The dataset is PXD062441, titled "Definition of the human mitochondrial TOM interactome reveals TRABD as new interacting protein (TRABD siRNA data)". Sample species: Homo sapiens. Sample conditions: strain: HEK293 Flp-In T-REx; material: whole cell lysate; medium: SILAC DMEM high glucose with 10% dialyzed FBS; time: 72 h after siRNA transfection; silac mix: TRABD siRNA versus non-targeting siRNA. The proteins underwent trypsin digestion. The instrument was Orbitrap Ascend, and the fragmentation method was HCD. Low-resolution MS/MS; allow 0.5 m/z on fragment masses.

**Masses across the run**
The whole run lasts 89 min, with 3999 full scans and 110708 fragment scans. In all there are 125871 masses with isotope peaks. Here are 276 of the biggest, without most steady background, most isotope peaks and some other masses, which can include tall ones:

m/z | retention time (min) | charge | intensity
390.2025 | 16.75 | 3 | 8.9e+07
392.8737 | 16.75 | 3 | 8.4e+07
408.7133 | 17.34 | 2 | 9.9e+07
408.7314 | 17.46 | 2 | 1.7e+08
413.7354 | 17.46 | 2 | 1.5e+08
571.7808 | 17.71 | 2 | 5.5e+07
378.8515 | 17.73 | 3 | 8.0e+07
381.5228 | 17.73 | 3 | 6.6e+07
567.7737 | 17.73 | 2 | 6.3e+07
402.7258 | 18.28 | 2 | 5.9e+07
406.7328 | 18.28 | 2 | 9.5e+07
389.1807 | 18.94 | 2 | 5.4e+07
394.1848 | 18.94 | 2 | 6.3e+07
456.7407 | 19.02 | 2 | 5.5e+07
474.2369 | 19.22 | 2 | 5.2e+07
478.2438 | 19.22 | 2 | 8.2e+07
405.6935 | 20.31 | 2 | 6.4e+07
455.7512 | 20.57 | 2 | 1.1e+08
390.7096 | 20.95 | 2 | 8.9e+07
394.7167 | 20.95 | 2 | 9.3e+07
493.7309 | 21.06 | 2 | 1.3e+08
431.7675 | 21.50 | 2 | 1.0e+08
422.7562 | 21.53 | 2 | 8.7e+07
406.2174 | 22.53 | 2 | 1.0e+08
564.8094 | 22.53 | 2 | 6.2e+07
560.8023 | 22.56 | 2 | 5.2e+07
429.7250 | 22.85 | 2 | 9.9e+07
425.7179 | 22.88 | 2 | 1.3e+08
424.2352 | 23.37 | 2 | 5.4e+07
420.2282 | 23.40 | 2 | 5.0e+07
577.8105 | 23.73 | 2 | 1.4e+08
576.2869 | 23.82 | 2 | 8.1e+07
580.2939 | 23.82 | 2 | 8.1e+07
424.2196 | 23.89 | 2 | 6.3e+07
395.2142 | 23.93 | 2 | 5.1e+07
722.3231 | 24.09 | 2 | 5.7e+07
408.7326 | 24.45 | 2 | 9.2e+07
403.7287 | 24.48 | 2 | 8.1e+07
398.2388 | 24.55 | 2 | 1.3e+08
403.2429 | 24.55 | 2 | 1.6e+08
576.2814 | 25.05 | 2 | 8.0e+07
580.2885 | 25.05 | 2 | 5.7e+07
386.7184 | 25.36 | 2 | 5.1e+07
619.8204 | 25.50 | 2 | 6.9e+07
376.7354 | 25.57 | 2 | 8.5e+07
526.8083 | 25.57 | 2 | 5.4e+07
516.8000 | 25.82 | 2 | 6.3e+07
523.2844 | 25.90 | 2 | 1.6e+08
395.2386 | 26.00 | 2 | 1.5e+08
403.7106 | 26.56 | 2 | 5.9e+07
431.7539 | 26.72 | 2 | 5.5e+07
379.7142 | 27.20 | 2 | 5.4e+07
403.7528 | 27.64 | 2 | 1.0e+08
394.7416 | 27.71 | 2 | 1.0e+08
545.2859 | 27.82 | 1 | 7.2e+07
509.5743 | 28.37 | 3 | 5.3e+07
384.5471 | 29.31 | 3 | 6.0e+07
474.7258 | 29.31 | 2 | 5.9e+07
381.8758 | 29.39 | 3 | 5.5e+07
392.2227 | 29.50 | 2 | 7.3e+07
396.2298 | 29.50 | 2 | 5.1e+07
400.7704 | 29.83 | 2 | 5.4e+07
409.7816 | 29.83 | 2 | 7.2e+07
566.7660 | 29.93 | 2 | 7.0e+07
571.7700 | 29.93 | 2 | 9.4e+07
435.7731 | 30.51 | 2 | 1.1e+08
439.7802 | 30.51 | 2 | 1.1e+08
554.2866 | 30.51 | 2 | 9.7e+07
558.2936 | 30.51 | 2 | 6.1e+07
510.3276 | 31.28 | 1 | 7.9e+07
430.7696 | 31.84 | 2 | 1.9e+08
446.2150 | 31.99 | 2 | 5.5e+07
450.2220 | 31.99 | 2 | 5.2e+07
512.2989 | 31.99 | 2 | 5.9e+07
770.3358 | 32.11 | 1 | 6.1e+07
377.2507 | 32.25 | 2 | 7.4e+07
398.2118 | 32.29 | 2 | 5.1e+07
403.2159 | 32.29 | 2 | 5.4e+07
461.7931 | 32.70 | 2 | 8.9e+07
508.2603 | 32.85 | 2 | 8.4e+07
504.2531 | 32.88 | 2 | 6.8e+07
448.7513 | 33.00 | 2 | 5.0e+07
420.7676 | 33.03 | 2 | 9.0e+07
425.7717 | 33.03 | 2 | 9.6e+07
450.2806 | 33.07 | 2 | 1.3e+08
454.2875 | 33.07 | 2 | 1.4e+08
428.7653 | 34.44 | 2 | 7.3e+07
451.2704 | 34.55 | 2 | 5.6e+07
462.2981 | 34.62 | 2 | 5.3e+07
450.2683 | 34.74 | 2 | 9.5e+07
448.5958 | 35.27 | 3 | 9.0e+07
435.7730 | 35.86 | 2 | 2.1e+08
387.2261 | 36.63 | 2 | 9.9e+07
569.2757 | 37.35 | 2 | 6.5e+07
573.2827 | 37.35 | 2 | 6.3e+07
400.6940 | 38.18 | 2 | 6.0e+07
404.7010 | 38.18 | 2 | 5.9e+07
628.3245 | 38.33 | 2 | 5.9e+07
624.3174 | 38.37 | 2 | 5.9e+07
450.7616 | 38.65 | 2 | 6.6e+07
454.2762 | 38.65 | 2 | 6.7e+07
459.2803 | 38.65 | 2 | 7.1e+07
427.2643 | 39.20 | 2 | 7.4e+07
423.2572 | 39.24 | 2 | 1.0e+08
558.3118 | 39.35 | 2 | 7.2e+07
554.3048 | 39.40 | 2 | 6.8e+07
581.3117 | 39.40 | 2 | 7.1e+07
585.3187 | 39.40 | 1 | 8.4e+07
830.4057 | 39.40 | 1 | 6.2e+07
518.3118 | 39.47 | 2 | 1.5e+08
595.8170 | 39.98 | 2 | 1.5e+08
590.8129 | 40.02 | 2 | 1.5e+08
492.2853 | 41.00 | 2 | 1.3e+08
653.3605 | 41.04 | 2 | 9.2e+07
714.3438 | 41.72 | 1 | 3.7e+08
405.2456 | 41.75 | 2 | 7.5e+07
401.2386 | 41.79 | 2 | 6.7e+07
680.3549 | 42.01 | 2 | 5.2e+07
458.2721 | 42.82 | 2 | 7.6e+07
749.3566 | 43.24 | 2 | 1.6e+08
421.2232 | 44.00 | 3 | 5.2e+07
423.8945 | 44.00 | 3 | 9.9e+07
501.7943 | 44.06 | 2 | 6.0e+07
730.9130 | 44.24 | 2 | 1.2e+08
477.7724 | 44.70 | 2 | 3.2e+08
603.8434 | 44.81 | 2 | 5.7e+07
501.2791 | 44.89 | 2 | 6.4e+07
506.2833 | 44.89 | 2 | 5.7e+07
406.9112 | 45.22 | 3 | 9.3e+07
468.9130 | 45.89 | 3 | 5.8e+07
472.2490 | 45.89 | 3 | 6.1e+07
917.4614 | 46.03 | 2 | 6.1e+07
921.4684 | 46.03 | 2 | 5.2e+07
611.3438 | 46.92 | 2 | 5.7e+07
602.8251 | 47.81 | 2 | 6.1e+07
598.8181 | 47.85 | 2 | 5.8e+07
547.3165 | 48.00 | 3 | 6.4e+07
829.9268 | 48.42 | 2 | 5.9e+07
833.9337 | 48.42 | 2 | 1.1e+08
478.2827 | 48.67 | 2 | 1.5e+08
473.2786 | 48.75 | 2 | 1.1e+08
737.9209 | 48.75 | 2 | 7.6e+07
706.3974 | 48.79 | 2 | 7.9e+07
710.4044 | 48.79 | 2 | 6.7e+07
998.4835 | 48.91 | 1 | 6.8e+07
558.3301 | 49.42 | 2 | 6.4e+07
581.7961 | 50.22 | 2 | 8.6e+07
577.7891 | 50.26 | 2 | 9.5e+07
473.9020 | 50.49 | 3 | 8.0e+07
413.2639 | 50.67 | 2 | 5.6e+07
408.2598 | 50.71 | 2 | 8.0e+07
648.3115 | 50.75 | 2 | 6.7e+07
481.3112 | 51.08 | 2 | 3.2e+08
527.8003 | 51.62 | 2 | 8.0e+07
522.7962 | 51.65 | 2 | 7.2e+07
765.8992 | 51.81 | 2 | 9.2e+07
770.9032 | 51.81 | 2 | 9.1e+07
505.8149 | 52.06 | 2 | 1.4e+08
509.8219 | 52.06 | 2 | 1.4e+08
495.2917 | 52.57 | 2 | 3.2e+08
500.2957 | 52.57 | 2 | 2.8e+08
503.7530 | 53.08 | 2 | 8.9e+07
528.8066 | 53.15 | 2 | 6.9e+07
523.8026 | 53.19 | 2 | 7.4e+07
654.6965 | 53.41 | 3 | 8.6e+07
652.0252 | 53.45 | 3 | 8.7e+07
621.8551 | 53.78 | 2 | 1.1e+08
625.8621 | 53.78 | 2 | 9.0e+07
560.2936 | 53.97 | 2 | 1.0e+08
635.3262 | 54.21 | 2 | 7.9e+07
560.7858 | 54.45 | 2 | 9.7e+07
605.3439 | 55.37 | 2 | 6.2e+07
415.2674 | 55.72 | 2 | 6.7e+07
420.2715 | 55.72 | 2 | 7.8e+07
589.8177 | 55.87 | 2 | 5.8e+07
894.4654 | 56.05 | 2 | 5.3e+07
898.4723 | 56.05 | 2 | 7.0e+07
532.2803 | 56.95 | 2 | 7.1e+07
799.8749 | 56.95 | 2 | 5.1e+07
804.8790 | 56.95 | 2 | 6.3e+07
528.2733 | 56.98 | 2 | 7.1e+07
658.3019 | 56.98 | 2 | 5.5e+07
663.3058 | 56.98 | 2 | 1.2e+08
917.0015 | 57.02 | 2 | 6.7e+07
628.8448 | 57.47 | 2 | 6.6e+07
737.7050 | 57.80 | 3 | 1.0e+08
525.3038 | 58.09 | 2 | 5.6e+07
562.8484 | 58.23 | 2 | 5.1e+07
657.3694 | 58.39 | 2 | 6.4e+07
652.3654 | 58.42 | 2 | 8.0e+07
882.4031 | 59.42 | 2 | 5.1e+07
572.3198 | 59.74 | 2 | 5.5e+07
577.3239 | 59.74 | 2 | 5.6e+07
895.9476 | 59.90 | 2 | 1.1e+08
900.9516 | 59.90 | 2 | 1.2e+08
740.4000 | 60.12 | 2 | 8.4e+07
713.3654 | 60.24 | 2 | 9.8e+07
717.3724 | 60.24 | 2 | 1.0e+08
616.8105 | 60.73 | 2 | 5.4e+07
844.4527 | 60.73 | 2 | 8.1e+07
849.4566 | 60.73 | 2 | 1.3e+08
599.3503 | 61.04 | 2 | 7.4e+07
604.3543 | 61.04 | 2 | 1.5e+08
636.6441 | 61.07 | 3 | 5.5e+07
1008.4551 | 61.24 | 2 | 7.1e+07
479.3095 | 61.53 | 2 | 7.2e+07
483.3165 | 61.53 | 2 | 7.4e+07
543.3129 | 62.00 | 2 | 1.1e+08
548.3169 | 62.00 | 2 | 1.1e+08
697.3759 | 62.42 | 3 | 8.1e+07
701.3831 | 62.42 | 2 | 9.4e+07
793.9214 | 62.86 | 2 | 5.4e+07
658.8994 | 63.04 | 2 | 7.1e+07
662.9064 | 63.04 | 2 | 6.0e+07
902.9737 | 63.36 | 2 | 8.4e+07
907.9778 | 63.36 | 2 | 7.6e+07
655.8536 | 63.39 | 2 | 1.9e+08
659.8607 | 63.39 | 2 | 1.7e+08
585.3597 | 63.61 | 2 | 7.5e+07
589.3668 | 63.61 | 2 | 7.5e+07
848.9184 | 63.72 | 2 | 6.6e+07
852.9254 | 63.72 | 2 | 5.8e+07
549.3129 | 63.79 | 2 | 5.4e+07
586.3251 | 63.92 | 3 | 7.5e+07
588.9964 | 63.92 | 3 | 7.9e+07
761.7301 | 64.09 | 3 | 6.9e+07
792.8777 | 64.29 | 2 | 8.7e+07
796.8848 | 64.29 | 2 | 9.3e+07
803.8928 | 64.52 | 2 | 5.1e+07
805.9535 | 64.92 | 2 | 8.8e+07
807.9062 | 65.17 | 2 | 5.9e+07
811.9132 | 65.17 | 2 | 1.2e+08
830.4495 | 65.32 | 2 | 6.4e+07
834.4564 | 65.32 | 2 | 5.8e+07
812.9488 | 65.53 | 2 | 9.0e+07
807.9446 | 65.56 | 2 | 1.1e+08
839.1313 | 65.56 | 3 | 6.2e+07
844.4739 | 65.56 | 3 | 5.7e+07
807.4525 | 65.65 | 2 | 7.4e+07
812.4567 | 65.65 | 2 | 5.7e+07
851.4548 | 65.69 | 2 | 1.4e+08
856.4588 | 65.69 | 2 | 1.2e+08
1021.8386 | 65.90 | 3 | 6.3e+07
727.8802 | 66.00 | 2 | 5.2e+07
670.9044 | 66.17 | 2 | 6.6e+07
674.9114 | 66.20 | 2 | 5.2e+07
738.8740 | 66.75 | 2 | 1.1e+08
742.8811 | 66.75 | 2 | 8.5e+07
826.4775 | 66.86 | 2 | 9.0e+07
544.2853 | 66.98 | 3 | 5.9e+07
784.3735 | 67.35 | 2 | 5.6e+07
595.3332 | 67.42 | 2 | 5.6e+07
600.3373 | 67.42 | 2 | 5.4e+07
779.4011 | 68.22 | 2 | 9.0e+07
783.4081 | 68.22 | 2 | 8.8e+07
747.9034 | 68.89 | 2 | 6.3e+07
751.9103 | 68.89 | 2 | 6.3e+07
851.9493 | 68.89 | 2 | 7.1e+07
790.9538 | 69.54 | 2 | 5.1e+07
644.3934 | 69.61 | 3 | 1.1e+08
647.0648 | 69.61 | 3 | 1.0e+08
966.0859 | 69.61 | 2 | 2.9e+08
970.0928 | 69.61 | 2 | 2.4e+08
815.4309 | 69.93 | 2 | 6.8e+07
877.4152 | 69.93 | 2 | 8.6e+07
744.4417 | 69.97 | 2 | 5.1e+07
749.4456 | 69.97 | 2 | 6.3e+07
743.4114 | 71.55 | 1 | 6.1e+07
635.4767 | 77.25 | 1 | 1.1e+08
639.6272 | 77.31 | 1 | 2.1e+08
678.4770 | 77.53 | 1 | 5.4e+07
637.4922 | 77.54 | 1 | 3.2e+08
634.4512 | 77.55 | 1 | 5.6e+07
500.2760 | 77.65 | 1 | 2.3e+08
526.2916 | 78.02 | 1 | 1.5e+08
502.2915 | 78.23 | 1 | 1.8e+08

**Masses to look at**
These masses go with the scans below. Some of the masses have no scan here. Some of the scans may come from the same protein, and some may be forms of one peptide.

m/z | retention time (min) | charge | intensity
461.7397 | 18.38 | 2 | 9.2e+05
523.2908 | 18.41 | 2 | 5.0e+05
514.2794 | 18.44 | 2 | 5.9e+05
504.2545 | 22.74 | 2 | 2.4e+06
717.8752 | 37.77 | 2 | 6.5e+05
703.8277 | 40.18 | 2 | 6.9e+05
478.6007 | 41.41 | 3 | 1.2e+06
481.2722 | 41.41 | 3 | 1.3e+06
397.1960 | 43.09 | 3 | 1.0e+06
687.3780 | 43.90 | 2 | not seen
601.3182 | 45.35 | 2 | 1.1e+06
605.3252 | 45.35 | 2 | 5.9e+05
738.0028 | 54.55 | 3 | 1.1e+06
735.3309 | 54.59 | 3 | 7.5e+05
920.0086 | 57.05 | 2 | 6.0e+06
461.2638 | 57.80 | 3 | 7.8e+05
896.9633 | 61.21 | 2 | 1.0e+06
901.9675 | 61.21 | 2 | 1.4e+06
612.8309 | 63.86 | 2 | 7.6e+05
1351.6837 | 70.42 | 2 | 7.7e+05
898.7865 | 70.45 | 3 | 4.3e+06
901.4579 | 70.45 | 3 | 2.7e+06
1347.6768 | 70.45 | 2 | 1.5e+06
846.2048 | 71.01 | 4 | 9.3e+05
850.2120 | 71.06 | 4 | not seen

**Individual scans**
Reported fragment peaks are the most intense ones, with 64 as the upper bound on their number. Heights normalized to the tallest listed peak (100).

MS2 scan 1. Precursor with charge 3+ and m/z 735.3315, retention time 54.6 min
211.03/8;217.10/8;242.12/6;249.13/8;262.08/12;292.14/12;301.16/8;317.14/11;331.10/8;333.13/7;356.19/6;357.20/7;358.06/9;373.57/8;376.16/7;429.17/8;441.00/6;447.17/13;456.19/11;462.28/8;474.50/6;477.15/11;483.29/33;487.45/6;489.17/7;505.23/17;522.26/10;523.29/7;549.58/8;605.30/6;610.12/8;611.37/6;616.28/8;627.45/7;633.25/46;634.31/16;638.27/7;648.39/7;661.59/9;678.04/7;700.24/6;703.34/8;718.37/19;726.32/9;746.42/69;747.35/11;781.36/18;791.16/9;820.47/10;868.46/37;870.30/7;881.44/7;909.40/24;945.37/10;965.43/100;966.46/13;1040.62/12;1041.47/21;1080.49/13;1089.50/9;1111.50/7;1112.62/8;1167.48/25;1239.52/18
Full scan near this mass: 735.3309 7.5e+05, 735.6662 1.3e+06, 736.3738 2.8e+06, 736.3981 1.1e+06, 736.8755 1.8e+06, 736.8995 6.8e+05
What each peak is:
y2 +WK 333.13
y4 +GG 447.17
y7 +GNY 781.36
y8 +S 868.46
y9 +P 965.43
y9(2+) 483.29
y10 +D 1080.49
y11 +S 1167.48
y12(2+) +Q 648.39
b2 +HY 301.16
b3 +G 358.06
b4 +F 505.23
b5 +Q 633.25
b5(2+) 317.14
b6 +L 746.42
b6(2+) 373.57
b7 +Y 909.40
b10 +QSD 1239.52
y4-H2O 429.17
b5-NH3 616.28
b10-H2O(2+) 611.37
b12-H2O(2+) 703.34
a5 605.30
a6 718.37
a7 881.44
b5 13C 634.31
b6 13C 747.35
y9 13C 966.46
Putative peptide: HYGFQLYQSDPSGNYGGWK - near certain, 99%
From: Proteasome subunit alpha type-4 (PSMA4, P25789)

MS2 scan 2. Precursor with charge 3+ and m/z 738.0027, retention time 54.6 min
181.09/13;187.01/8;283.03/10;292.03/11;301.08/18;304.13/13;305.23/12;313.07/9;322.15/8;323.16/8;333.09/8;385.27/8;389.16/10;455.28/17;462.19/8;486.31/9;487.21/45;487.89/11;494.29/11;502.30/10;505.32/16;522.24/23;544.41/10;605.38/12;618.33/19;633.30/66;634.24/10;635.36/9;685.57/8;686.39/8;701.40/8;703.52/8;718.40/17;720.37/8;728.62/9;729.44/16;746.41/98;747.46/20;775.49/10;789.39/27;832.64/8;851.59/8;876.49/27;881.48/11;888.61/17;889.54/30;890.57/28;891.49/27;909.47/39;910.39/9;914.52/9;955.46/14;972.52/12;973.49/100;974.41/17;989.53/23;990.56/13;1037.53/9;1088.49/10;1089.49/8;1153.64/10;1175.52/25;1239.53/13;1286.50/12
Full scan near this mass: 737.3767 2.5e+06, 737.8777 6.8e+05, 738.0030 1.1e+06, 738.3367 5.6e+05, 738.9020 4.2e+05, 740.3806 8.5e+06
Compared with scan 1, the neutral mass is about 8.01 Da heavier. Recurring here: scan 1's b2, b4, b5, b6, b7 and b10. Moved by the same mass, divided by the ion's charge: scan 1's y4 to 455.28, y7 to 789.39, y8 to 876.49, y9 to 973.49, y9(2+) to 487.21.
What each peak is:
y4 455.28
y5 +Y 618.33
y7 +GN 789.39
y8 +S 876.49
y9 +P 973.49
y9(2+) 487.21
y10 +D 1088.49
y11 +S 1175.52
b2 +HY 301.08
b4 +GF 505.32
b5 +Q 633.30
b6 +L 746.41
b7 +Y 909.47
b8 +Q 1037.53
b10 +SD 1239.53
y9-H2O 955.46
b12-H2O(2+) 703.52
a6 718.40
a7 881.48
b5 13C 634.24
b6 13C 747.46
b7 13C 910.39
y9 13C 974.41
y10 13C 1089.49
Putative peptide: HYGFQLYQSDPSGNYGGWK[+8.0142] - near certain, 99%
From: Proteasome subunit alpha type-4 (PSMA4, P25789)

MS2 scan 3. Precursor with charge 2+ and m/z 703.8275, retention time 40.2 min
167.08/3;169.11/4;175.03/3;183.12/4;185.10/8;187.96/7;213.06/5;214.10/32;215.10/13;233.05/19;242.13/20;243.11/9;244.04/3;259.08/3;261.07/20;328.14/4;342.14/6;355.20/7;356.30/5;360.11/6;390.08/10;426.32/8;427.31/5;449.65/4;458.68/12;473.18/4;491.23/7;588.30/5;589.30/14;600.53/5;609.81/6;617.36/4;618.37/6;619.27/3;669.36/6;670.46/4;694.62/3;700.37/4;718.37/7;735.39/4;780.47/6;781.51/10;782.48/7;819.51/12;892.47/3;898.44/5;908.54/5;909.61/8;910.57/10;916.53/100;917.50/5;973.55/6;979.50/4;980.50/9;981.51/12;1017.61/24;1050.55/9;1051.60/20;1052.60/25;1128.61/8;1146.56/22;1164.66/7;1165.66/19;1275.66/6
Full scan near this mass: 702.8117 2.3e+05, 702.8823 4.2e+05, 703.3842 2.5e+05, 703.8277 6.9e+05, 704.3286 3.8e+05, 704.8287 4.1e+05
What each peak is:
y1 +R[+10.0083] 185.10
y3 +LQ 426.32
y4 +Y 589.30
y5 +E 718.37
y6 +T 819.51
y7 +P 916.53
y7(2+) 458.68
y8 +T 1017.61
y9 +E 1146.56
y10 +E 1275.66
b2 +ME 261.07
b3 +E 390.08
b4 +T 491.23
b5 +P 588.30
b8 +TEY 981.51
y1-H2O 167.08
y5-H2O 700.37
y7-H2O 898.44
y9-H2O 1128.61
b4-H2O 473.18
a2 233.05
y7 13C 917.50
Putative peptide: MEETPTEYLQR[+10.0083] - near certain, 99%
From: ATP-binding cassette sub-family F member 1 (ABCF1, Q8NE71)

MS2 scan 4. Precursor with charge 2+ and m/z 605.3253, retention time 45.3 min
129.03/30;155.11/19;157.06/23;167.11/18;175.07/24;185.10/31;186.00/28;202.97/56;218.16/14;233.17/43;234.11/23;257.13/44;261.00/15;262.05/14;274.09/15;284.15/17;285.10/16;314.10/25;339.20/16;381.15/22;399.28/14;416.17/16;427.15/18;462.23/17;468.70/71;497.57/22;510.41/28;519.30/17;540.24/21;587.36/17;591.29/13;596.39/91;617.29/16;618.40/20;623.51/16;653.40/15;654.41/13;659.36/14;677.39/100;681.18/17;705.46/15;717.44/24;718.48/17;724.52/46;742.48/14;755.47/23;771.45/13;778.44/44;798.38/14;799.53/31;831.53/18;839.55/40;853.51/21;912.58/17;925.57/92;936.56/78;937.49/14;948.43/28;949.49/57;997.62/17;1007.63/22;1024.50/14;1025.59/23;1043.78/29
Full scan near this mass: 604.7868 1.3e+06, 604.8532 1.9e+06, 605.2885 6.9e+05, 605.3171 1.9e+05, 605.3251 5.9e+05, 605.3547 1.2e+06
What each peak is:
y1 +K[+8.0142] 155.11
y2 +E 284.15
y4 +LL 510.41
y5 +L 623.51
y6 +T 724.52
y7 +D 839.55
y8 +P 936.56
y8(2+) 468.70
y9 +A 1007.63
b2 +SD 202.97
b3 +A 274.09
b6 +PDT 587.36
b2-H2O 185.10
a2 175.07
p-H2O(2+) 596.39
y8 13C 937.49
Putative peptide: SDAPDTLLLEK[+8.0142] - near certain, 99%
From: Geranylgeranyl transferase type-2 subunit beta (RABGGTB, P53611)

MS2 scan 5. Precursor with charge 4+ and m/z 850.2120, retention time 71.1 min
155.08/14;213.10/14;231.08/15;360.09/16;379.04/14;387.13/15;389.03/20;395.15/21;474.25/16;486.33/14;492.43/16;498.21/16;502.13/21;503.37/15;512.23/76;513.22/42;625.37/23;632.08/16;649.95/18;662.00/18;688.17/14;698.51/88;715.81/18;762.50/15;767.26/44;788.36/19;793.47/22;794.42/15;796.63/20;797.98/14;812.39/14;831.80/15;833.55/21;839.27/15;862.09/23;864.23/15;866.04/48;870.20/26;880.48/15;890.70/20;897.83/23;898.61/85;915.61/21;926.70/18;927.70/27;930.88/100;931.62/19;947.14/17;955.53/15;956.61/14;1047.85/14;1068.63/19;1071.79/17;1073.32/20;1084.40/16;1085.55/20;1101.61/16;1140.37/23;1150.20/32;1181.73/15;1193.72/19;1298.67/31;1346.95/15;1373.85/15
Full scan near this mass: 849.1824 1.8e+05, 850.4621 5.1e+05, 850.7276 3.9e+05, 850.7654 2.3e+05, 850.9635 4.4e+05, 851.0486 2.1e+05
What each peak is:
y1 +K[+8.0142] 155.08
y4 +PLF 512.23
y6(2+) +QK[+8.0142] 389.03
y7 +G 833.55
y10 +GYQ 1181.73
y14(2+) 793.47
y15(2+) +H 862.09
y17(2+) +GL 947.14
y20(2+) +PVL 1101.61
y21(2+) +P 1150.20
y21(3+) 767.26
y22(2+) +S 1193.72
y24(2+) +PL 1298.67
y26(3+) +PP 930.88
y30(3+) 1084.40
b2-H2O 231.08
b18-H2O(2+) 926.70
Putative peptide: FTFPDPPPLSPPVLGLHGVTFGYQGQK[+8.0142]PLFK[+8.0142] - near certain, 99%
From: ATP-binding cassette sub-family F member 1 (ABCF1, Q8NE71)

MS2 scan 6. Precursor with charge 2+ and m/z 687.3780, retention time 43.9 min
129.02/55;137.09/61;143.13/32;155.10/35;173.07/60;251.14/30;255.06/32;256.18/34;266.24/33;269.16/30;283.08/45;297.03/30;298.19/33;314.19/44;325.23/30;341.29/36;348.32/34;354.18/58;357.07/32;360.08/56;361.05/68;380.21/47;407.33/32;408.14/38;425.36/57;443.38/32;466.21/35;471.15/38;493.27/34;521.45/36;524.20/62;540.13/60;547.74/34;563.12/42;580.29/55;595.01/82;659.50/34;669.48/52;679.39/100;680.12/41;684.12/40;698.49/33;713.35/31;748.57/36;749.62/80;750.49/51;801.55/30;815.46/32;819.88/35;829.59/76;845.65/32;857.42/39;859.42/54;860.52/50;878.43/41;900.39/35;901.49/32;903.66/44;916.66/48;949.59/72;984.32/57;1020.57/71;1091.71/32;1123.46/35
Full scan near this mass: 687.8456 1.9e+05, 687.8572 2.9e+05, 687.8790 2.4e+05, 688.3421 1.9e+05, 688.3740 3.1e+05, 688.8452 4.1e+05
What each peak is:
y1 +K[+8.0142] 155.10
y7 749.62
y8 +E 878.43
y9 +A 949.59
y10 +A 1020.57
y11 +A 1091.71
y12(2+) +P 595.01
b2 +AG 129.02
b4 +GP 283.08
b5 +A 354.18
b6 +A 425.36
y1-H2O 137.09
y7 13C 750.49
Putative peptide: AGGPAAAEPLLAAEK[+8.0142] - near certain, 99%
From: Vesicle transport protein SFT2C (SFT2D3, Q587I9)

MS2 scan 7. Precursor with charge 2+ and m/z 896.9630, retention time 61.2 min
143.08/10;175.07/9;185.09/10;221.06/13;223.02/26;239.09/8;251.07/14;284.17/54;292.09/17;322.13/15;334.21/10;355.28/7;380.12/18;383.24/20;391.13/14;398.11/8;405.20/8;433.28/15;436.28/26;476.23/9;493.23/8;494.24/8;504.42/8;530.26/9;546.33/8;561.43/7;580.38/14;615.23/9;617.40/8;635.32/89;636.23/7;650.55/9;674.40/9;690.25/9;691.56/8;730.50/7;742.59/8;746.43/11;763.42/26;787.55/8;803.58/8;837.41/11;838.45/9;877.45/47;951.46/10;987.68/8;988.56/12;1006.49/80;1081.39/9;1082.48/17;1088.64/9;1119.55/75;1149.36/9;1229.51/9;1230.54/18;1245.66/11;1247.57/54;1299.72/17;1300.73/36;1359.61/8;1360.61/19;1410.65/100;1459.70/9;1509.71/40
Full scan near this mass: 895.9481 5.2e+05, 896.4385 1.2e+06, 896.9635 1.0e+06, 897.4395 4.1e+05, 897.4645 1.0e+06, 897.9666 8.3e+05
What each peak is:
y1 +R 175.07
y2 +F 322.13
y5 +PSE 635.32
y6 +Q 763.42
y7 +N 877.45
y8 +E 1006.49
y9 +L 1119.55
y10 +Q 1247.57
y11 +Y 1410.65
y12 +V 1509.71
b3 +GLI 284.17
b4 +V 383.24
b5 +Y 546.33
b6 +Q 674.40
b7 +L 787.55
y3-H2O 433.28
y5-H2O 617.40
y10-H2O 1229.51
y10-NH3 1230.54
a2 143.08
a4 355.28
y6-NH3 or y12-H2O(2+) 746.43
y5 13C 636.23
Putative peptide: GLIVYQLENQPSEFR - near certain, 99%
From: mRNA export factor RAE1 (RAE1, P78406)

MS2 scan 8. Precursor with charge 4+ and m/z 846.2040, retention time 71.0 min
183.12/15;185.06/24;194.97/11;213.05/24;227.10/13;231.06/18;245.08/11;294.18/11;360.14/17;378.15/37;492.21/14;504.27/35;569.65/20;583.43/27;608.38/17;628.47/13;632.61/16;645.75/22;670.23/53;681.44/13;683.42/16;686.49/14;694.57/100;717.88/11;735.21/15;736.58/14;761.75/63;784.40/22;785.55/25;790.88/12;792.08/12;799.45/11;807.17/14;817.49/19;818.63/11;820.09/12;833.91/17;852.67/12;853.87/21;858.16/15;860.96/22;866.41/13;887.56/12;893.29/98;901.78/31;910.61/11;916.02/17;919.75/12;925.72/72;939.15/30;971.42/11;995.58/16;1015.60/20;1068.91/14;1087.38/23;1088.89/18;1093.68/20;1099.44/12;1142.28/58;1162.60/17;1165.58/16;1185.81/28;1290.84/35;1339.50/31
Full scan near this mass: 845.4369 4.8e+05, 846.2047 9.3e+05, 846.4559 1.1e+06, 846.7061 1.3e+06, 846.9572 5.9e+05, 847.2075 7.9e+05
Relative to scan 5, this peptide measures about 16.03 Da lighter. Moved by the same mass, divided by the ion's charge: that scan's y7 to 817.49, y10 to 1165.58, y15(2+) to 853.87, y17(2+) to 939.15, y20(2+) to 1093.68.
What each peak is:
y2 +FK 294.18
y4 +PL 504.27
y5 +K 632.61
y7 +GQ 817.49
y10 +GYQ 1165.58
y10(2+) 583.43
y15(2+) 853.87
y16(2+) +L 910.61
y17(2+) +G 939.15
y18(2+) +L 995.58
y20(2+) +PV 1093.68
y21(2+) +P 1142.28
y21(3+) 761.75
y22(2+) +S 1185.81
y22(3+) 790.88
y24(2+) +PL 1290.84
y24(3+) 860.96
y25(2+) +P 1339.50
y25(3+) 893.29
y26(3+) +P 925.72
b5 608.38
b10 1099.44
y7-H2O 799.45
b2-H2O 231.06
b3-H2O 378.15
b7-H2O 784.40
y7 13C 818.63
Putative peptide: FTFPDPPPLSPPVLGLHGVTFGYQGQKPLFK - near certain, 99%
From: ATP-binding cassette sub-family F member 1 (ABCF1, Q8NE71)

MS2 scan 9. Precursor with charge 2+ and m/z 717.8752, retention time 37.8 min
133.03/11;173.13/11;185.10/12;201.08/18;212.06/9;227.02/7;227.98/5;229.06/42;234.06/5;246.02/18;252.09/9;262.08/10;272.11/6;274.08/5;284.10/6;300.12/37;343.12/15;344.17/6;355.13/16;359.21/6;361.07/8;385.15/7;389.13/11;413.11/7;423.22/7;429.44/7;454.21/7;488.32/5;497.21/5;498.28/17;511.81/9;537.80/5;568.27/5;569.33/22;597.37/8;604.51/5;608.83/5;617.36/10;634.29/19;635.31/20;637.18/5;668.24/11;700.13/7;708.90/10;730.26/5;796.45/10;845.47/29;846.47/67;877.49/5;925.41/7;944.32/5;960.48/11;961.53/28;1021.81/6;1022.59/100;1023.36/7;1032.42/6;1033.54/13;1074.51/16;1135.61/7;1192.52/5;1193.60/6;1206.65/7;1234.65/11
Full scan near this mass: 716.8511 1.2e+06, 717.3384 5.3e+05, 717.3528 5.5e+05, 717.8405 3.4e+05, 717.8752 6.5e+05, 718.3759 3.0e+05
What each peak is:
y1 +R[+10.0083] 185.10
y4 +PES 498.28
y5 +A 569.33
y7 +QV 796.45
y8 +E 925.41
y9 +P 1022.59
y9(2+) 511.81
y10(2+) +L 568.27
y11 +A 1206.65
b2 +VE 229.06
b3 +A 300.12
b4 +L 413.11
y8-H2O(2+) 454.21
b2-NH3 212.06
a2 201.08
a4 385.15
y6 or y12(2+) 668.24
p-H2O(2+) 708.90
Putative peptide: VEALPEQVAPESR[+10.0083] - near certain, 99%
From: Nucleus accumbens-associated protein 1 (NACC1, Q96RE7)

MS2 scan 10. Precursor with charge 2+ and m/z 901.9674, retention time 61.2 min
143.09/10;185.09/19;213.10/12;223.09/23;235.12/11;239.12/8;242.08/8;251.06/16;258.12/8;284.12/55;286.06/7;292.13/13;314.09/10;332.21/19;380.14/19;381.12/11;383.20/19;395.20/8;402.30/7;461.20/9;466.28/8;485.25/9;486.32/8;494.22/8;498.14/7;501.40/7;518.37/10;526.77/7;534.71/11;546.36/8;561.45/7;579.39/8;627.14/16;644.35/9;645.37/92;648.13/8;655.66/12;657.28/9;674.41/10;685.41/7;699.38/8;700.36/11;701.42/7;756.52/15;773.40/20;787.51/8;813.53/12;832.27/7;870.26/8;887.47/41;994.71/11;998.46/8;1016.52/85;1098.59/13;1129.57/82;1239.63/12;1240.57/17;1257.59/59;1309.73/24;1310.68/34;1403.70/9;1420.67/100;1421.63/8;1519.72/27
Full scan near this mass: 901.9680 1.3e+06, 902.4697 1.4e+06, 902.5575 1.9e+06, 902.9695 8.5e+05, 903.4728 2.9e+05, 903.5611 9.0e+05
Relative to scan 7, this peptide measures about 10.01 Da heavier. The peaks in common include that scan's b3, b4, b5, b6 and b7. Moved by the same mass: scan 7's y1 to 185.09, y2 to 332.21, y5 to 645.37, y6 to 773.40, y7 to 887.47.
What each peak is:
y1 +R[+10.0083] 185.09
y2 +F 332.21
y3 +E 461.20
y5 +PS 645.37
y6 +Q 773.40
y7 +N 887.47
y8 +E 1016.52
y9 +L 1129.57
y10 +Q 1257.59
y11 +Y 1420.67
y12 +V 1519.72
b3 +GLI 284.12
b4 +V 383.20
b5 +Y 546.36
b6 +Q 674.41
b7 +L 787.51
y2-H2O 314.09
y8-H2O 998.46
y10-H2O 1239.63
y10-NH3 1240.57
y11-NH3 1403.70
b6-NH3 657.28
a2 143.09
a5 518.37
y11 13C 1421.63
Putative peptide: GLIVYQLENQPSEFR[+10.0083] - near certain, 99%
From: mRNA export factor RAE1 (RAE1, P78406)

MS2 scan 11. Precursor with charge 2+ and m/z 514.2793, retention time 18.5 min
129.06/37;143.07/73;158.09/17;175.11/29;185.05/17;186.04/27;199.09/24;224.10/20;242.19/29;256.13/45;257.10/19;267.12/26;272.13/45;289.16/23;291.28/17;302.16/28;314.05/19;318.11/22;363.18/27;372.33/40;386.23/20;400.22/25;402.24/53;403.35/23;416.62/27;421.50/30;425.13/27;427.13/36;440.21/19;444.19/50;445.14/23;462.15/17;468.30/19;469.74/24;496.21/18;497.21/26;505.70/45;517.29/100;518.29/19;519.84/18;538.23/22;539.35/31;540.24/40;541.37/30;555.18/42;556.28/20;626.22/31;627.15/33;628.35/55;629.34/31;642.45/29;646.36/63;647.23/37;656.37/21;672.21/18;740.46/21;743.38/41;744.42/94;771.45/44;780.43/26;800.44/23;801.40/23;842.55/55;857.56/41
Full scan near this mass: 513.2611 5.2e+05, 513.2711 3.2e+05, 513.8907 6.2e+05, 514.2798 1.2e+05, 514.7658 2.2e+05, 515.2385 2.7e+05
What each peak is:
y1 +R 175.11
y2 +P 272.13
y3 +K 400.22
y5 +EL 642.45
y6 +E 771.45
y7 +A 842.55
b2 +NA 186.04
b4 +AE 386.23
b6 +EL 628.35
b5-H2O 497.21
a2 or y1-NH3 158.09
p-H2O(2+) 505.70
Putative peptide: NAAEELKPR - near certain, 98%
From: mRNA export factor RAE1 (RAE1, P78406)

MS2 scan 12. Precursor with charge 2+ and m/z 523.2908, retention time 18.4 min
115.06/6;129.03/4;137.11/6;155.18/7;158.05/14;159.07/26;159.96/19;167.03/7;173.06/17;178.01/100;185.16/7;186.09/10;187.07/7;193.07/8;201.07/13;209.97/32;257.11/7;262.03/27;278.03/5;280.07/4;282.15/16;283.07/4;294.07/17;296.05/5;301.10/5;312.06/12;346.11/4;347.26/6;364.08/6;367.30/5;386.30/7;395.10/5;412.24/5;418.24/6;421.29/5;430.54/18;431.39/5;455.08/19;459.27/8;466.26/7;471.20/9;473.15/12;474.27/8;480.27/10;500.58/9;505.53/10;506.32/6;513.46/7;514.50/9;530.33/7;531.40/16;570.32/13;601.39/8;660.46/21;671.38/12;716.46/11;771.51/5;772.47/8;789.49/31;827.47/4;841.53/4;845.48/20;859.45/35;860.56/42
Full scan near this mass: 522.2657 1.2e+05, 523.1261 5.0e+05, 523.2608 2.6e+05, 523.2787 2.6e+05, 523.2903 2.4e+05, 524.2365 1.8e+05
Relative to scan 11, the neutral mass is about 18.02 Da heavier. Recurring here: that scan's b2. Shifted by that mass: scan 11's y3 to 418.24, y5 to 660.46, y6 to 789.49, y7 to 860.56.
What each peak is:
y1 +R[+10.0083] 185.16
y2 +P 282.15
y3 +K[+8.0142] 418.24
y4 +L 531.40
y5 +E 660.46
y6 +E 789.49
y7 +A 860.56
y8(2+) +A 466.26
b2 +NA 186.09
b3 +A 257.11
y6-H2O 771.51
y6-NH3 772.47
a2 158.05
p-H2O(2+) 514.50
Putative peptide: NAAEELK[+8.0142]PR[+10.0083] - near certain, 99%
From: mRNA export factor RAE1 (RAE1, P78406)

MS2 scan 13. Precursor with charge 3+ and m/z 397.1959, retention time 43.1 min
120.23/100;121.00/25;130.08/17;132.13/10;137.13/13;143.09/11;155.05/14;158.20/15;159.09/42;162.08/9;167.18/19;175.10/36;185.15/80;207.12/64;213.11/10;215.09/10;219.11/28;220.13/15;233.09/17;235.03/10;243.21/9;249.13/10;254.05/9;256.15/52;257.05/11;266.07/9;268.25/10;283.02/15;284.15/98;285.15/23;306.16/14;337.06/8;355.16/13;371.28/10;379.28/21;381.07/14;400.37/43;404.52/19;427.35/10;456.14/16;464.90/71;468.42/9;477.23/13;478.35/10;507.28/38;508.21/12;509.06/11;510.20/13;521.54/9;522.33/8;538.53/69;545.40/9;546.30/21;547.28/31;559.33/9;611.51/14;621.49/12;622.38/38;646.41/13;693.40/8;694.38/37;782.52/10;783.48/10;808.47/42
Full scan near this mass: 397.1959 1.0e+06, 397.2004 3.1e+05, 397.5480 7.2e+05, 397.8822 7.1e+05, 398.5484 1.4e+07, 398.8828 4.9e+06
What each peak is:
y1 +R[+10.0083] 185.15
y2 +A 256.15
y3 +D 371.28
y4 +K[+8.0142] 507.28
y5 +D 622.38
y6 +W 808.47
b2 +FS 235.03
y1-H2O 167.18
a2 207.12
immonium F 120.23
immonium W 159.09
y4 13C 508.21
Putative peptide: FSFWDK[+8.0142]DAR[+10.0083] - near certain, 99%
From: mRNA export factor RAE1 (RAE1, P78406)

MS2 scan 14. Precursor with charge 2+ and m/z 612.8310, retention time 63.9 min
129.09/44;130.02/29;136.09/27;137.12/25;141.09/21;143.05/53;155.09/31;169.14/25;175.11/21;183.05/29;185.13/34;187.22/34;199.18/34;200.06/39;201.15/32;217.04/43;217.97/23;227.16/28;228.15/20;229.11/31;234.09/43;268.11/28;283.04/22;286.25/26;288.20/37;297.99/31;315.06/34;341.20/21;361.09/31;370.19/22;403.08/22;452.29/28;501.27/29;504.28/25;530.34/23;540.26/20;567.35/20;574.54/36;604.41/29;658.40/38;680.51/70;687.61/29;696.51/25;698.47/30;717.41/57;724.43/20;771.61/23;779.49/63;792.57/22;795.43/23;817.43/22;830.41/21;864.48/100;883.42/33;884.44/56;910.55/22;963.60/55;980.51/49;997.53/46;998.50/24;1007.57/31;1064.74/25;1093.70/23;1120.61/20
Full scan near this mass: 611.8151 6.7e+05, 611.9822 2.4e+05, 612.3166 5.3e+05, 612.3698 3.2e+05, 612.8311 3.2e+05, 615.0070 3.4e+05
What each peak is:
y1 +K[+8.0142] 155.09
y2 +I 268.11
y4 +AL 452.29
y5 +D 567.35
y6 +L 680.51
y6(2+) 341.20
y7 +V 779.49
y8 +M 910.55
y9 +P 1007.57
y9(2+) 504.28
y10 +G 1064.74
b3 +C[+57.0215]GP 315.06
b6 +MVL 658.40
b2-H2O 200.06
Putative peptide: C[+57.0215]GPMVLDALIK[+8.0142] - near certain, 99%
From: Succinate dehydrogenase [ubiquinone] iron-sulfur subunit, mitochondrial (SDHB, P21912)

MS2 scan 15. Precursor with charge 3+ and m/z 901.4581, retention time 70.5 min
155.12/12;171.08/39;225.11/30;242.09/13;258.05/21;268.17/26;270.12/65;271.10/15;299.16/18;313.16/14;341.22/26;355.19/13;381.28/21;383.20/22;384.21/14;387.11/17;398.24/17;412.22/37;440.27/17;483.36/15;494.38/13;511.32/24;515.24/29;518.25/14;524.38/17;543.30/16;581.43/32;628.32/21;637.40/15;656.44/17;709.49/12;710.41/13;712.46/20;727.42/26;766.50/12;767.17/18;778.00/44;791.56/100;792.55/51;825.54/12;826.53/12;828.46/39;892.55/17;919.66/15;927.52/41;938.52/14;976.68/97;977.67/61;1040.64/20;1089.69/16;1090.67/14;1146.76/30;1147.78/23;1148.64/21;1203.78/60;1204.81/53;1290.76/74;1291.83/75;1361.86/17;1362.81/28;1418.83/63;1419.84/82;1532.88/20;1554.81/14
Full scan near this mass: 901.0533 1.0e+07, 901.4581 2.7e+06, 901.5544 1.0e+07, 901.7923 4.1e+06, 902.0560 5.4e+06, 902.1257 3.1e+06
What each peak is:
y1 +K[+8.0142] 155.12
y2 +I 268.17
y3 +D 383.20
y4 +C[+57.0215] 543.30
y5 +L 656.44
y6 +A 727.42
y7 +T 828.46
y8 +V 927.52
y9 +L 1040.64
y13 1554.81
y13(2+) 778.00
b4 518.25
b7 +YQE 938.52
y6-H2O 709.49
y6-NH3 710.41
y14-H2O(2+) 825.54
Putative peptide: YLLQYQEPIPC[+57.0215]EQLVTALC[+57.0215]DIK[+8.0142] - near certain, 99%
From: Proteasome subunit alpha type-4 (PSMA4, P25789)

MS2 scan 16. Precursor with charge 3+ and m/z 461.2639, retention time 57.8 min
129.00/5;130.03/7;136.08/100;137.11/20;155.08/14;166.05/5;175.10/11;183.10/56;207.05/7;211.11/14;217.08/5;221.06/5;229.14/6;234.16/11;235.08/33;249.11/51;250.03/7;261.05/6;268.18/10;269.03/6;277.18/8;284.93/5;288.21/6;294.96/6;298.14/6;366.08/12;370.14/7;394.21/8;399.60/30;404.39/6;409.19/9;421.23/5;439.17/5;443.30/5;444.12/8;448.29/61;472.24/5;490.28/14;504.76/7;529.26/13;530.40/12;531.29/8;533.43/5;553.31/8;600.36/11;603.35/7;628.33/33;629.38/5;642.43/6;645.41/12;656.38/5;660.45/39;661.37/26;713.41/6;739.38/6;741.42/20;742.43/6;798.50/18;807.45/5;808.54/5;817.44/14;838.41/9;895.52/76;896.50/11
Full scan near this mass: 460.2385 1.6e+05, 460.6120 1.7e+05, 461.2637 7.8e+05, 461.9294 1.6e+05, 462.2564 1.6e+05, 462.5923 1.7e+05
What each peak is:
y1 +K[+8.0142] 155.08
y2 +I 268.18
y4 +YV 530.40
y6 +HM 798.50
y6(2+) 399.60
y7 +P 895.52
y7(2+) 448.29
y8(2+) +L 504.76
y9(2+) +P 553.31
b2 +IY 277.18
a2 249.11
immonium Y 136.08
y7 13C 896.50
Putative peptide: IYPLPHMYVIK[+8.0142] - near certain, 99%
From: Succinate dehydrogenase [ubiquinone] iron-sulfur subunit, mitochondrial (SDHB, P21912)

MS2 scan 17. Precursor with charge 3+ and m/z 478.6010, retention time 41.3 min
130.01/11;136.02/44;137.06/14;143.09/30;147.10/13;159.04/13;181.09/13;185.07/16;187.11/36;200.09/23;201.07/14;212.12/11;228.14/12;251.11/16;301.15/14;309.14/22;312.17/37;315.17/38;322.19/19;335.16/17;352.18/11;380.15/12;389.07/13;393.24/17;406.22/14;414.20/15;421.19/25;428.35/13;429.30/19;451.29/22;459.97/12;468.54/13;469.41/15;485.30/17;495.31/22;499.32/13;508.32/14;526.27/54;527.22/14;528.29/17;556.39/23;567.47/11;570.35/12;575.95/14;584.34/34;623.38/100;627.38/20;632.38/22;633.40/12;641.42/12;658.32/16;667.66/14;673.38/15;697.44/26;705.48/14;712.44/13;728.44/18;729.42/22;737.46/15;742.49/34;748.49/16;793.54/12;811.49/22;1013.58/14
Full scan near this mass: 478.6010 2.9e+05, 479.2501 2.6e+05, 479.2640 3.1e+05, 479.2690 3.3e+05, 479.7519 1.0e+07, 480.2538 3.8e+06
What each peak is:
y1 +K 147.10
y3 +PA 315.17
y4 +N 429.30
y5 +P 526.27
y6 +P 623.38
y6(2+) 312.17
y7 +N 737.46
y9 +YI 1013.58
y10(2+) +H 575.95
y11(2+) +I 632.38
b4 421.19
b5 +Y 584.34
b6 +I 697.44
b7 +N 811.49
b7(2+) 406.22
y5-H2O 508.32
a2 143.09
a4 393.24
a5 556.39
immonium Y 136.02
y5 13C 527.22
Putative peptide: VAIHYINPPNPAK - near certain, 99%
From: mRNA export factor RAE1 (RAE1, P78406)

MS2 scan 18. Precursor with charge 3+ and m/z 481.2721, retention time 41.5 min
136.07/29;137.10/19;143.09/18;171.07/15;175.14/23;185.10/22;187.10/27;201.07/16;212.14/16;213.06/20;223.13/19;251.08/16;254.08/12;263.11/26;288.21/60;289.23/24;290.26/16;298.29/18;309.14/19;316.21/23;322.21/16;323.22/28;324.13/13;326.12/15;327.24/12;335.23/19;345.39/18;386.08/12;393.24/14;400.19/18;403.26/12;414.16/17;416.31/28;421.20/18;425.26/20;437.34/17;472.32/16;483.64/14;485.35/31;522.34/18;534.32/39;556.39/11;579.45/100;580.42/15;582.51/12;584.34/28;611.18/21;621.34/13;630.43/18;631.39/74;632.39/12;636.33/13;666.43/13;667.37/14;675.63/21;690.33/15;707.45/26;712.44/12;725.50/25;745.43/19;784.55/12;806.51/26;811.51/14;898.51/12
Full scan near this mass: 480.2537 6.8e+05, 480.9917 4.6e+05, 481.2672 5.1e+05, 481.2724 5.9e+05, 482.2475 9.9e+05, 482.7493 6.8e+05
Compared with scan 17, the neutral mass is about 8.01 Da heavier. Recurring here: scan 17's b4, b5 and b7. Shifted by that mass, divided by the ion's charge: that scan's y3 to 323.22, y4 to 437.34, y5 to 534.32, y6 to 631.39, y6(2+) to 316.21.
What each peak is:
y3 +PAK[+8.0142] 323.22
y4 +N 437.34
y5 +P 534.32
y6 +P 631.39
y6(2+) 316.21
y7 +N 745.43
y10(2+) +HYI 579.45
y11(2+) +I 636.33
b2 +VA 171.07
b4 +IH 421.20
b5 +Y 584.34
b7 +IN 811.51
b4-H2O 403.26
a2 143.09
immonium Y 136.07
y6 13C 632.39
Putative peptide: VAIHYINPPNPAK[+8.0142] - near certain, 99%
From: mRNA export factor RAE1 (RAE1, P78406)

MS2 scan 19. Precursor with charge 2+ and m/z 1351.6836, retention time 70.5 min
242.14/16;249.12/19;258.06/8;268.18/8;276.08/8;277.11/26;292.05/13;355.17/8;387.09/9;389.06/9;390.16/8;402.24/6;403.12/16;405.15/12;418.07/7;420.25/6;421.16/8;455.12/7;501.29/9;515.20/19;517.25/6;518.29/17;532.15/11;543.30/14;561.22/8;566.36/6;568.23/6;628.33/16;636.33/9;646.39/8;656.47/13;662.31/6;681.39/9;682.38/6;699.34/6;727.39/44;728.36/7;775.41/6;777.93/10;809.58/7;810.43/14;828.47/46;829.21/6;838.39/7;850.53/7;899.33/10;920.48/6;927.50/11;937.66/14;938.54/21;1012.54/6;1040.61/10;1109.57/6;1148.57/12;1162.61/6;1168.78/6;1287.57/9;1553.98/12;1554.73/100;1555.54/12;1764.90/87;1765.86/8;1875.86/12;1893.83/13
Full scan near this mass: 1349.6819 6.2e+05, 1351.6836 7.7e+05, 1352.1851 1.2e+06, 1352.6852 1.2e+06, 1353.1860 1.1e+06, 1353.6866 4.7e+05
The same neutral mass as scan 15, at another charge and at about the same time. Shared peaks include scan 15's y4, y5, y6, y7, y8, y9, y13 and y13(2+).
What each peak is:
y2 +IK[+8.0142] 268.18
y4 +C[+57.0215]D 543.30
y5 +L 656.47
y6 +A 727.39
y7 +T 828.47
y8 +V 927.50
y9 +L 1040.61
y10 +Q 1168.78
y13 +PC[+57.0215]E 1554.73
y13(2+) 777.93
y15 +PI 1764.90
y16 +E 1893.83
b2 +YL 277.11
b4 +LQ 518.29
b5 +Y 681.39
b6 +Q 809.58
b7 +E 938.54
b9 +PI 1148.57
y7-H2O 810.43
y16-H2O 1875.86
b4-NH3 501.29
b7-H2O 920.48
a2 249.12
y6 13C 728.36
y13 13C 1555.54
y15 13C 1765.86
Putative peptide: YLLQYQEPIPC[+57.0215]EQLVTALC[+57.0215]DIK[+8.0142] - near certain, 99%
From: Proteasome subunit alpha type-4 (PSMA4, P25789)

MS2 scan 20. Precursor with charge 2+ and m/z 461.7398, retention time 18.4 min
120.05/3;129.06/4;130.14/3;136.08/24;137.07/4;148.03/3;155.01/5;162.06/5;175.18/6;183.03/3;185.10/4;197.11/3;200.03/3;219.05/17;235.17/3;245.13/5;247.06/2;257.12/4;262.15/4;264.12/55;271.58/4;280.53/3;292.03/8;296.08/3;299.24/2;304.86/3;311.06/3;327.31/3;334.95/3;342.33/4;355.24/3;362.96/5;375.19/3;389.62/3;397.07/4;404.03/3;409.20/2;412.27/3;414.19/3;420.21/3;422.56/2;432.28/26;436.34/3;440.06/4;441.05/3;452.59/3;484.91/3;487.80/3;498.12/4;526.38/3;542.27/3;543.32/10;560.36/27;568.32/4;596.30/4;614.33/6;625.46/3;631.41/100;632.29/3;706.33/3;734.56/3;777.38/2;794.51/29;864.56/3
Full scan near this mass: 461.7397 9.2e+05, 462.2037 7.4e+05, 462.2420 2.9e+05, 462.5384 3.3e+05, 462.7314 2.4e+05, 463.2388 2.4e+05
What each peak is:
y1 +R 175.18
y2 +S 262.15
y6 631.41
y7 +Y 794.51
b2 +KY 292.03
b5 +GNP 560.36
y2-NH3 245.13
y6-NH3 614.33
y7-NH3 777.38
b5-H2O 542.27
b5-NH3 543.32
a2 264.12
immonium Y 136.08
y6 13C 632.29
Putative peptide: KYGNPTSR - very likely, 85%
From: Methylcytosine dioxygenase TET3 (TET3, O43151)

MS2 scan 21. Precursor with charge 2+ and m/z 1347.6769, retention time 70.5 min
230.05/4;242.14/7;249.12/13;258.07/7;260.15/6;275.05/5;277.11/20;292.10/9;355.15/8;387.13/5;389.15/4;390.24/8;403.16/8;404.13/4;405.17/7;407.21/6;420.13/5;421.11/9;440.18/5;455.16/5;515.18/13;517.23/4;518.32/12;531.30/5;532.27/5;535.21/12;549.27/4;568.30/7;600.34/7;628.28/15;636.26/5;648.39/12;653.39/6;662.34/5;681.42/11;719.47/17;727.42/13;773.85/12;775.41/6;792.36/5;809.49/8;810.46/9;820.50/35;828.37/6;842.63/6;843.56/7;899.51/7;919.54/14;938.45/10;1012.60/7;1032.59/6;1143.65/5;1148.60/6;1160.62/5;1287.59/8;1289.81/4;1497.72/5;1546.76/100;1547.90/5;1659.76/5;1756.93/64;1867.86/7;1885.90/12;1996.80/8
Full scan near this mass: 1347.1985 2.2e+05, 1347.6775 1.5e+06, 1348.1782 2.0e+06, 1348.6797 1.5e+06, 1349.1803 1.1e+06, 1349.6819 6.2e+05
Against scan 15, this peptide measures about 8.01 Da lighter. The peaks in common include that scan's b4 and b7. Moved by the same mass: scan 15's y4 to 535.21, y5 to 648.39, y6 to 719.47, y7 to 820.50, y8 to 919.54.
What each peak is:
y4 535.21
y5 +L 648.39
y6 +A 719.47
y7 +T 820.50
y8 +V 919.54
y9 +L 1032.59
y10 +Q 1160.62
y11 +E 1289.81
y13 +PC[+57.0215] 1546.76
y13(2+) 773.85
y14 +I 1659.76
y15 +P 1756.93
y16 +E 1885.90
b2 +YL 277.11
b3 +L 390.24
b4 +Q 518.32
b5 +Y 681.42
b6 +Q 809.49
b7 +E 938.45
b9 +PI 1148.60
y2-H2O 242.14
y4-H2O 517.23
y10-NH3 1143.65
y16-H2O 1867.86
b6-NH3 792.36
a2 249.12
a5 653.39
y13 13C 1547.90
Putative peptide: YLLQYQEPIPC[+57.0215]EQLVTALC[+57.0215]DIK - near certain, 99%
From: Proteasome subunit alpha type-4 (PSMA4, P25789)

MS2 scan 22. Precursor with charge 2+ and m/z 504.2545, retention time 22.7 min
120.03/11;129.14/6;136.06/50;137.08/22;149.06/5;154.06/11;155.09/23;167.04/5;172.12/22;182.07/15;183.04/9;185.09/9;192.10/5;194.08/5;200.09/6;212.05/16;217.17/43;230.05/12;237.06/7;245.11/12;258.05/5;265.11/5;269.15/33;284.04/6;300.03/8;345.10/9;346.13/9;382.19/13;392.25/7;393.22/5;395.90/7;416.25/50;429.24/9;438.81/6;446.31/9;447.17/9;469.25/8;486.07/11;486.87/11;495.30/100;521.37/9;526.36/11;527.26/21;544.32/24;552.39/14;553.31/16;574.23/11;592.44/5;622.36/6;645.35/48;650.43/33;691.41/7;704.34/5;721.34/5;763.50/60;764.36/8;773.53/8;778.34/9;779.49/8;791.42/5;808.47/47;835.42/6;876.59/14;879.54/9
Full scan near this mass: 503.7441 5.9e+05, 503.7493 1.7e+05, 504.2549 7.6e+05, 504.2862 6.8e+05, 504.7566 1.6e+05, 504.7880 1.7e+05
What each peak is:
y1 +K[+8.0142] 155.09
y2 +G 212.05
y3 +G 269.15
y4 +F 416.25
y5 +Q 544.32
y6 +T 645.35
y7 +Y 808.47
y8 +A 879.54
b2 +QA 200.09
y2-H2O 194.08
y5-NH3 527.26
y7-NH3 791.42
b2-H2O 182.07
b3-H2O 345.10
b4-NH3 447.17
b5-H2O 574.23
b6-H2O 721.34
b7-H2O 778.34
b8-H2O 835.42
a2 172.12
p-H2O(2+) 495.30
immonium F 120.03
immonium Y 136.06
Putative peptide: QAYTQFGGK[+8.0142] - near certain, 99%
From: Proteasome subunit alpha type-4 (PSMA4, P25789)

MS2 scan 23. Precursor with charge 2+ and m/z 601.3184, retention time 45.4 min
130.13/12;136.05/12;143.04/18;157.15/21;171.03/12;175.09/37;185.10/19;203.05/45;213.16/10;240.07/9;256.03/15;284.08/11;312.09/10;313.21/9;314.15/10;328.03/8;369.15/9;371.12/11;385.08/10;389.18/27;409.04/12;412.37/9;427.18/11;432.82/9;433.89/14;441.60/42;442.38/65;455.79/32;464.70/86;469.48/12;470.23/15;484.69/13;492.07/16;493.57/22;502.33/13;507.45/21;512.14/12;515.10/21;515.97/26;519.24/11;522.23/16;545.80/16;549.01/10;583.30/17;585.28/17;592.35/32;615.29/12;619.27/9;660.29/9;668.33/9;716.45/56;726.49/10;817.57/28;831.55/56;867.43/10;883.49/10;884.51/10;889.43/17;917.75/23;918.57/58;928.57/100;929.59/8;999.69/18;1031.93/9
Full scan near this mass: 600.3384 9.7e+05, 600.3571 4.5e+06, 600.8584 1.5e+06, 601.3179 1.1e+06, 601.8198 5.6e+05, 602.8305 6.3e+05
Relative to scan 4, the neutral mass is about 8.01 Da lighter. Recurring here: scan 4's b2. Shifted by that mass: that scan's y4 to 502.33, y5 to 615.29, y6 to 716.45, y7 to 831.55, y8 to 928.57.
What each peak is:
y3 +LEK 389.18
y4 +L 502.33
y5 +L 615.29
y6 +T 716.45
y7 +D 831.55
y8 +P 928.57
y8(2+) 464.70
y9 +A 999.69
b2 +SD 203.05
b4 +AP 371.12
y1-NH3 130.13
b2-H2O 185.10
b3-H2O 256.03
a2 175.09
p-H2O(2+) 592.35
y8 13C 929.59
Putative peptide: SDAPDTLLLEK - near certain, 99%
From: Geranylgeranyl transferase type-2 subunit beta (RABGGTB, P53611)

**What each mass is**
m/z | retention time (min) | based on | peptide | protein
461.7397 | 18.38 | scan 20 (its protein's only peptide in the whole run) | KYGNPTSR | TET3 (rests on one peptide)
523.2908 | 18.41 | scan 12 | NAAEELK[+8.0142]PR[+10.0083] | RAE1
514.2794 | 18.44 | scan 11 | NAAEELKPR | RAE1
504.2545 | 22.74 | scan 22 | QAYTQFGGK[+8.0142] | PSMA4
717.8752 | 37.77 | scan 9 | VEALPEQVAPESR[+10.0083] | NACC1
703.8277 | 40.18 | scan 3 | MEETPTEYLQR[+10.0083] | ABCF1
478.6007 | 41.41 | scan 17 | VAIHYINPPNPAK | RAE1
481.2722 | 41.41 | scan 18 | VAIHYINPPNPAK[+8.0142] | RAE1
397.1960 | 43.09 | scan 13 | FSFWDK[+8.0142]DAR[+10.0083] | RAE1
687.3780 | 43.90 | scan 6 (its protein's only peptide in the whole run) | AGGPAAAEPLLAAEK[+8.0142] | SFT2D3 (rests on one peptide)
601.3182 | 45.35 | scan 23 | SDAPDTLLLEK | RABGGTB
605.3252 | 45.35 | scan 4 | SDAPDTLLLEK[+8.0142] | RABGGTB
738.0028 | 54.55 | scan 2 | HYGFQLYQSDPSGNYGGWK[+8.0142] | PSMA4
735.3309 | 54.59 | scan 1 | HYGFQLYQSDPSGNYGGWK | PSMA4
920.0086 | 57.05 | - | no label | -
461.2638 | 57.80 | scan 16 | IYPLPHMYVIK[+8.0142] | SDHB
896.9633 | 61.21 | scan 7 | GLIVYQLENQPSEFR | RAE1
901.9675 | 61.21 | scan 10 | GLIVYQLENQPSEFR[+10.0083] | RAE1
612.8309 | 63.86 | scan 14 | C[+57.0215]GPMVLDALIK[+8.0142] | SDHB
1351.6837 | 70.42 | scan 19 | YLLQYQEPIPC[+57.0215]EQLVTALC[+57.0215]DIK[+8.0142] | PSMA4
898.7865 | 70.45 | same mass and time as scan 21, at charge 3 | YLLQYQEPIPC[+57.0215]EQLVTALC[+57.0215]DIK | PSMA4
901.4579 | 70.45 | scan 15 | YLLQYQEPIPC[+57.0215]EQLVTALC[+57.0215]DIK[+8.0142] | PSMA4
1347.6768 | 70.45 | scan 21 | YLLQYQEPIPC[+57.0215]EQLVTALC[+57.0215]DIK | PSMA4
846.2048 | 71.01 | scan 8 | FTFPDPPPLSPPVLGLHGVTFGYQGQKPLFK | ABCF1
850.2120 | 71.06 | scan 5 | FTFPDPPPLSPPVLGLHGVTFGYQGQK[+8.0142]PLFK[+8.0142] | ABCF1

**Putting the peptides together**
- Scans 1, 2, 15, 19, 21 and 22: 3 peptides of Proteasome subunit alpha type-4 (PSMA4, P25789). These scans cover residues 97-127 and 142-160 of its 261 residues.
- Scans 3, 5 and 8: 2 peptides of ATP-binding cassette sub-family F member 1 (ABCF1, Q8NE71). These scans cover residues 612-642 and 703-713 of its 845 residues.
- Scans 7, 10, 11, 12, 13, 17 and 18: 4 peptides of mRNA export factor RAE1 (RAE1, P78406). These scans cover residues 191-205, 240-252, 297-305 and 357-365 of its 368 residues.
- Scans 14 and 16: 2 peptides of Succinate dehydrogenase [ubiquinone] iron-sulfur subunit, mitochondrial (SDHB, P21912). These scans cover residues 68-78 and 127-137 of its 280 residues.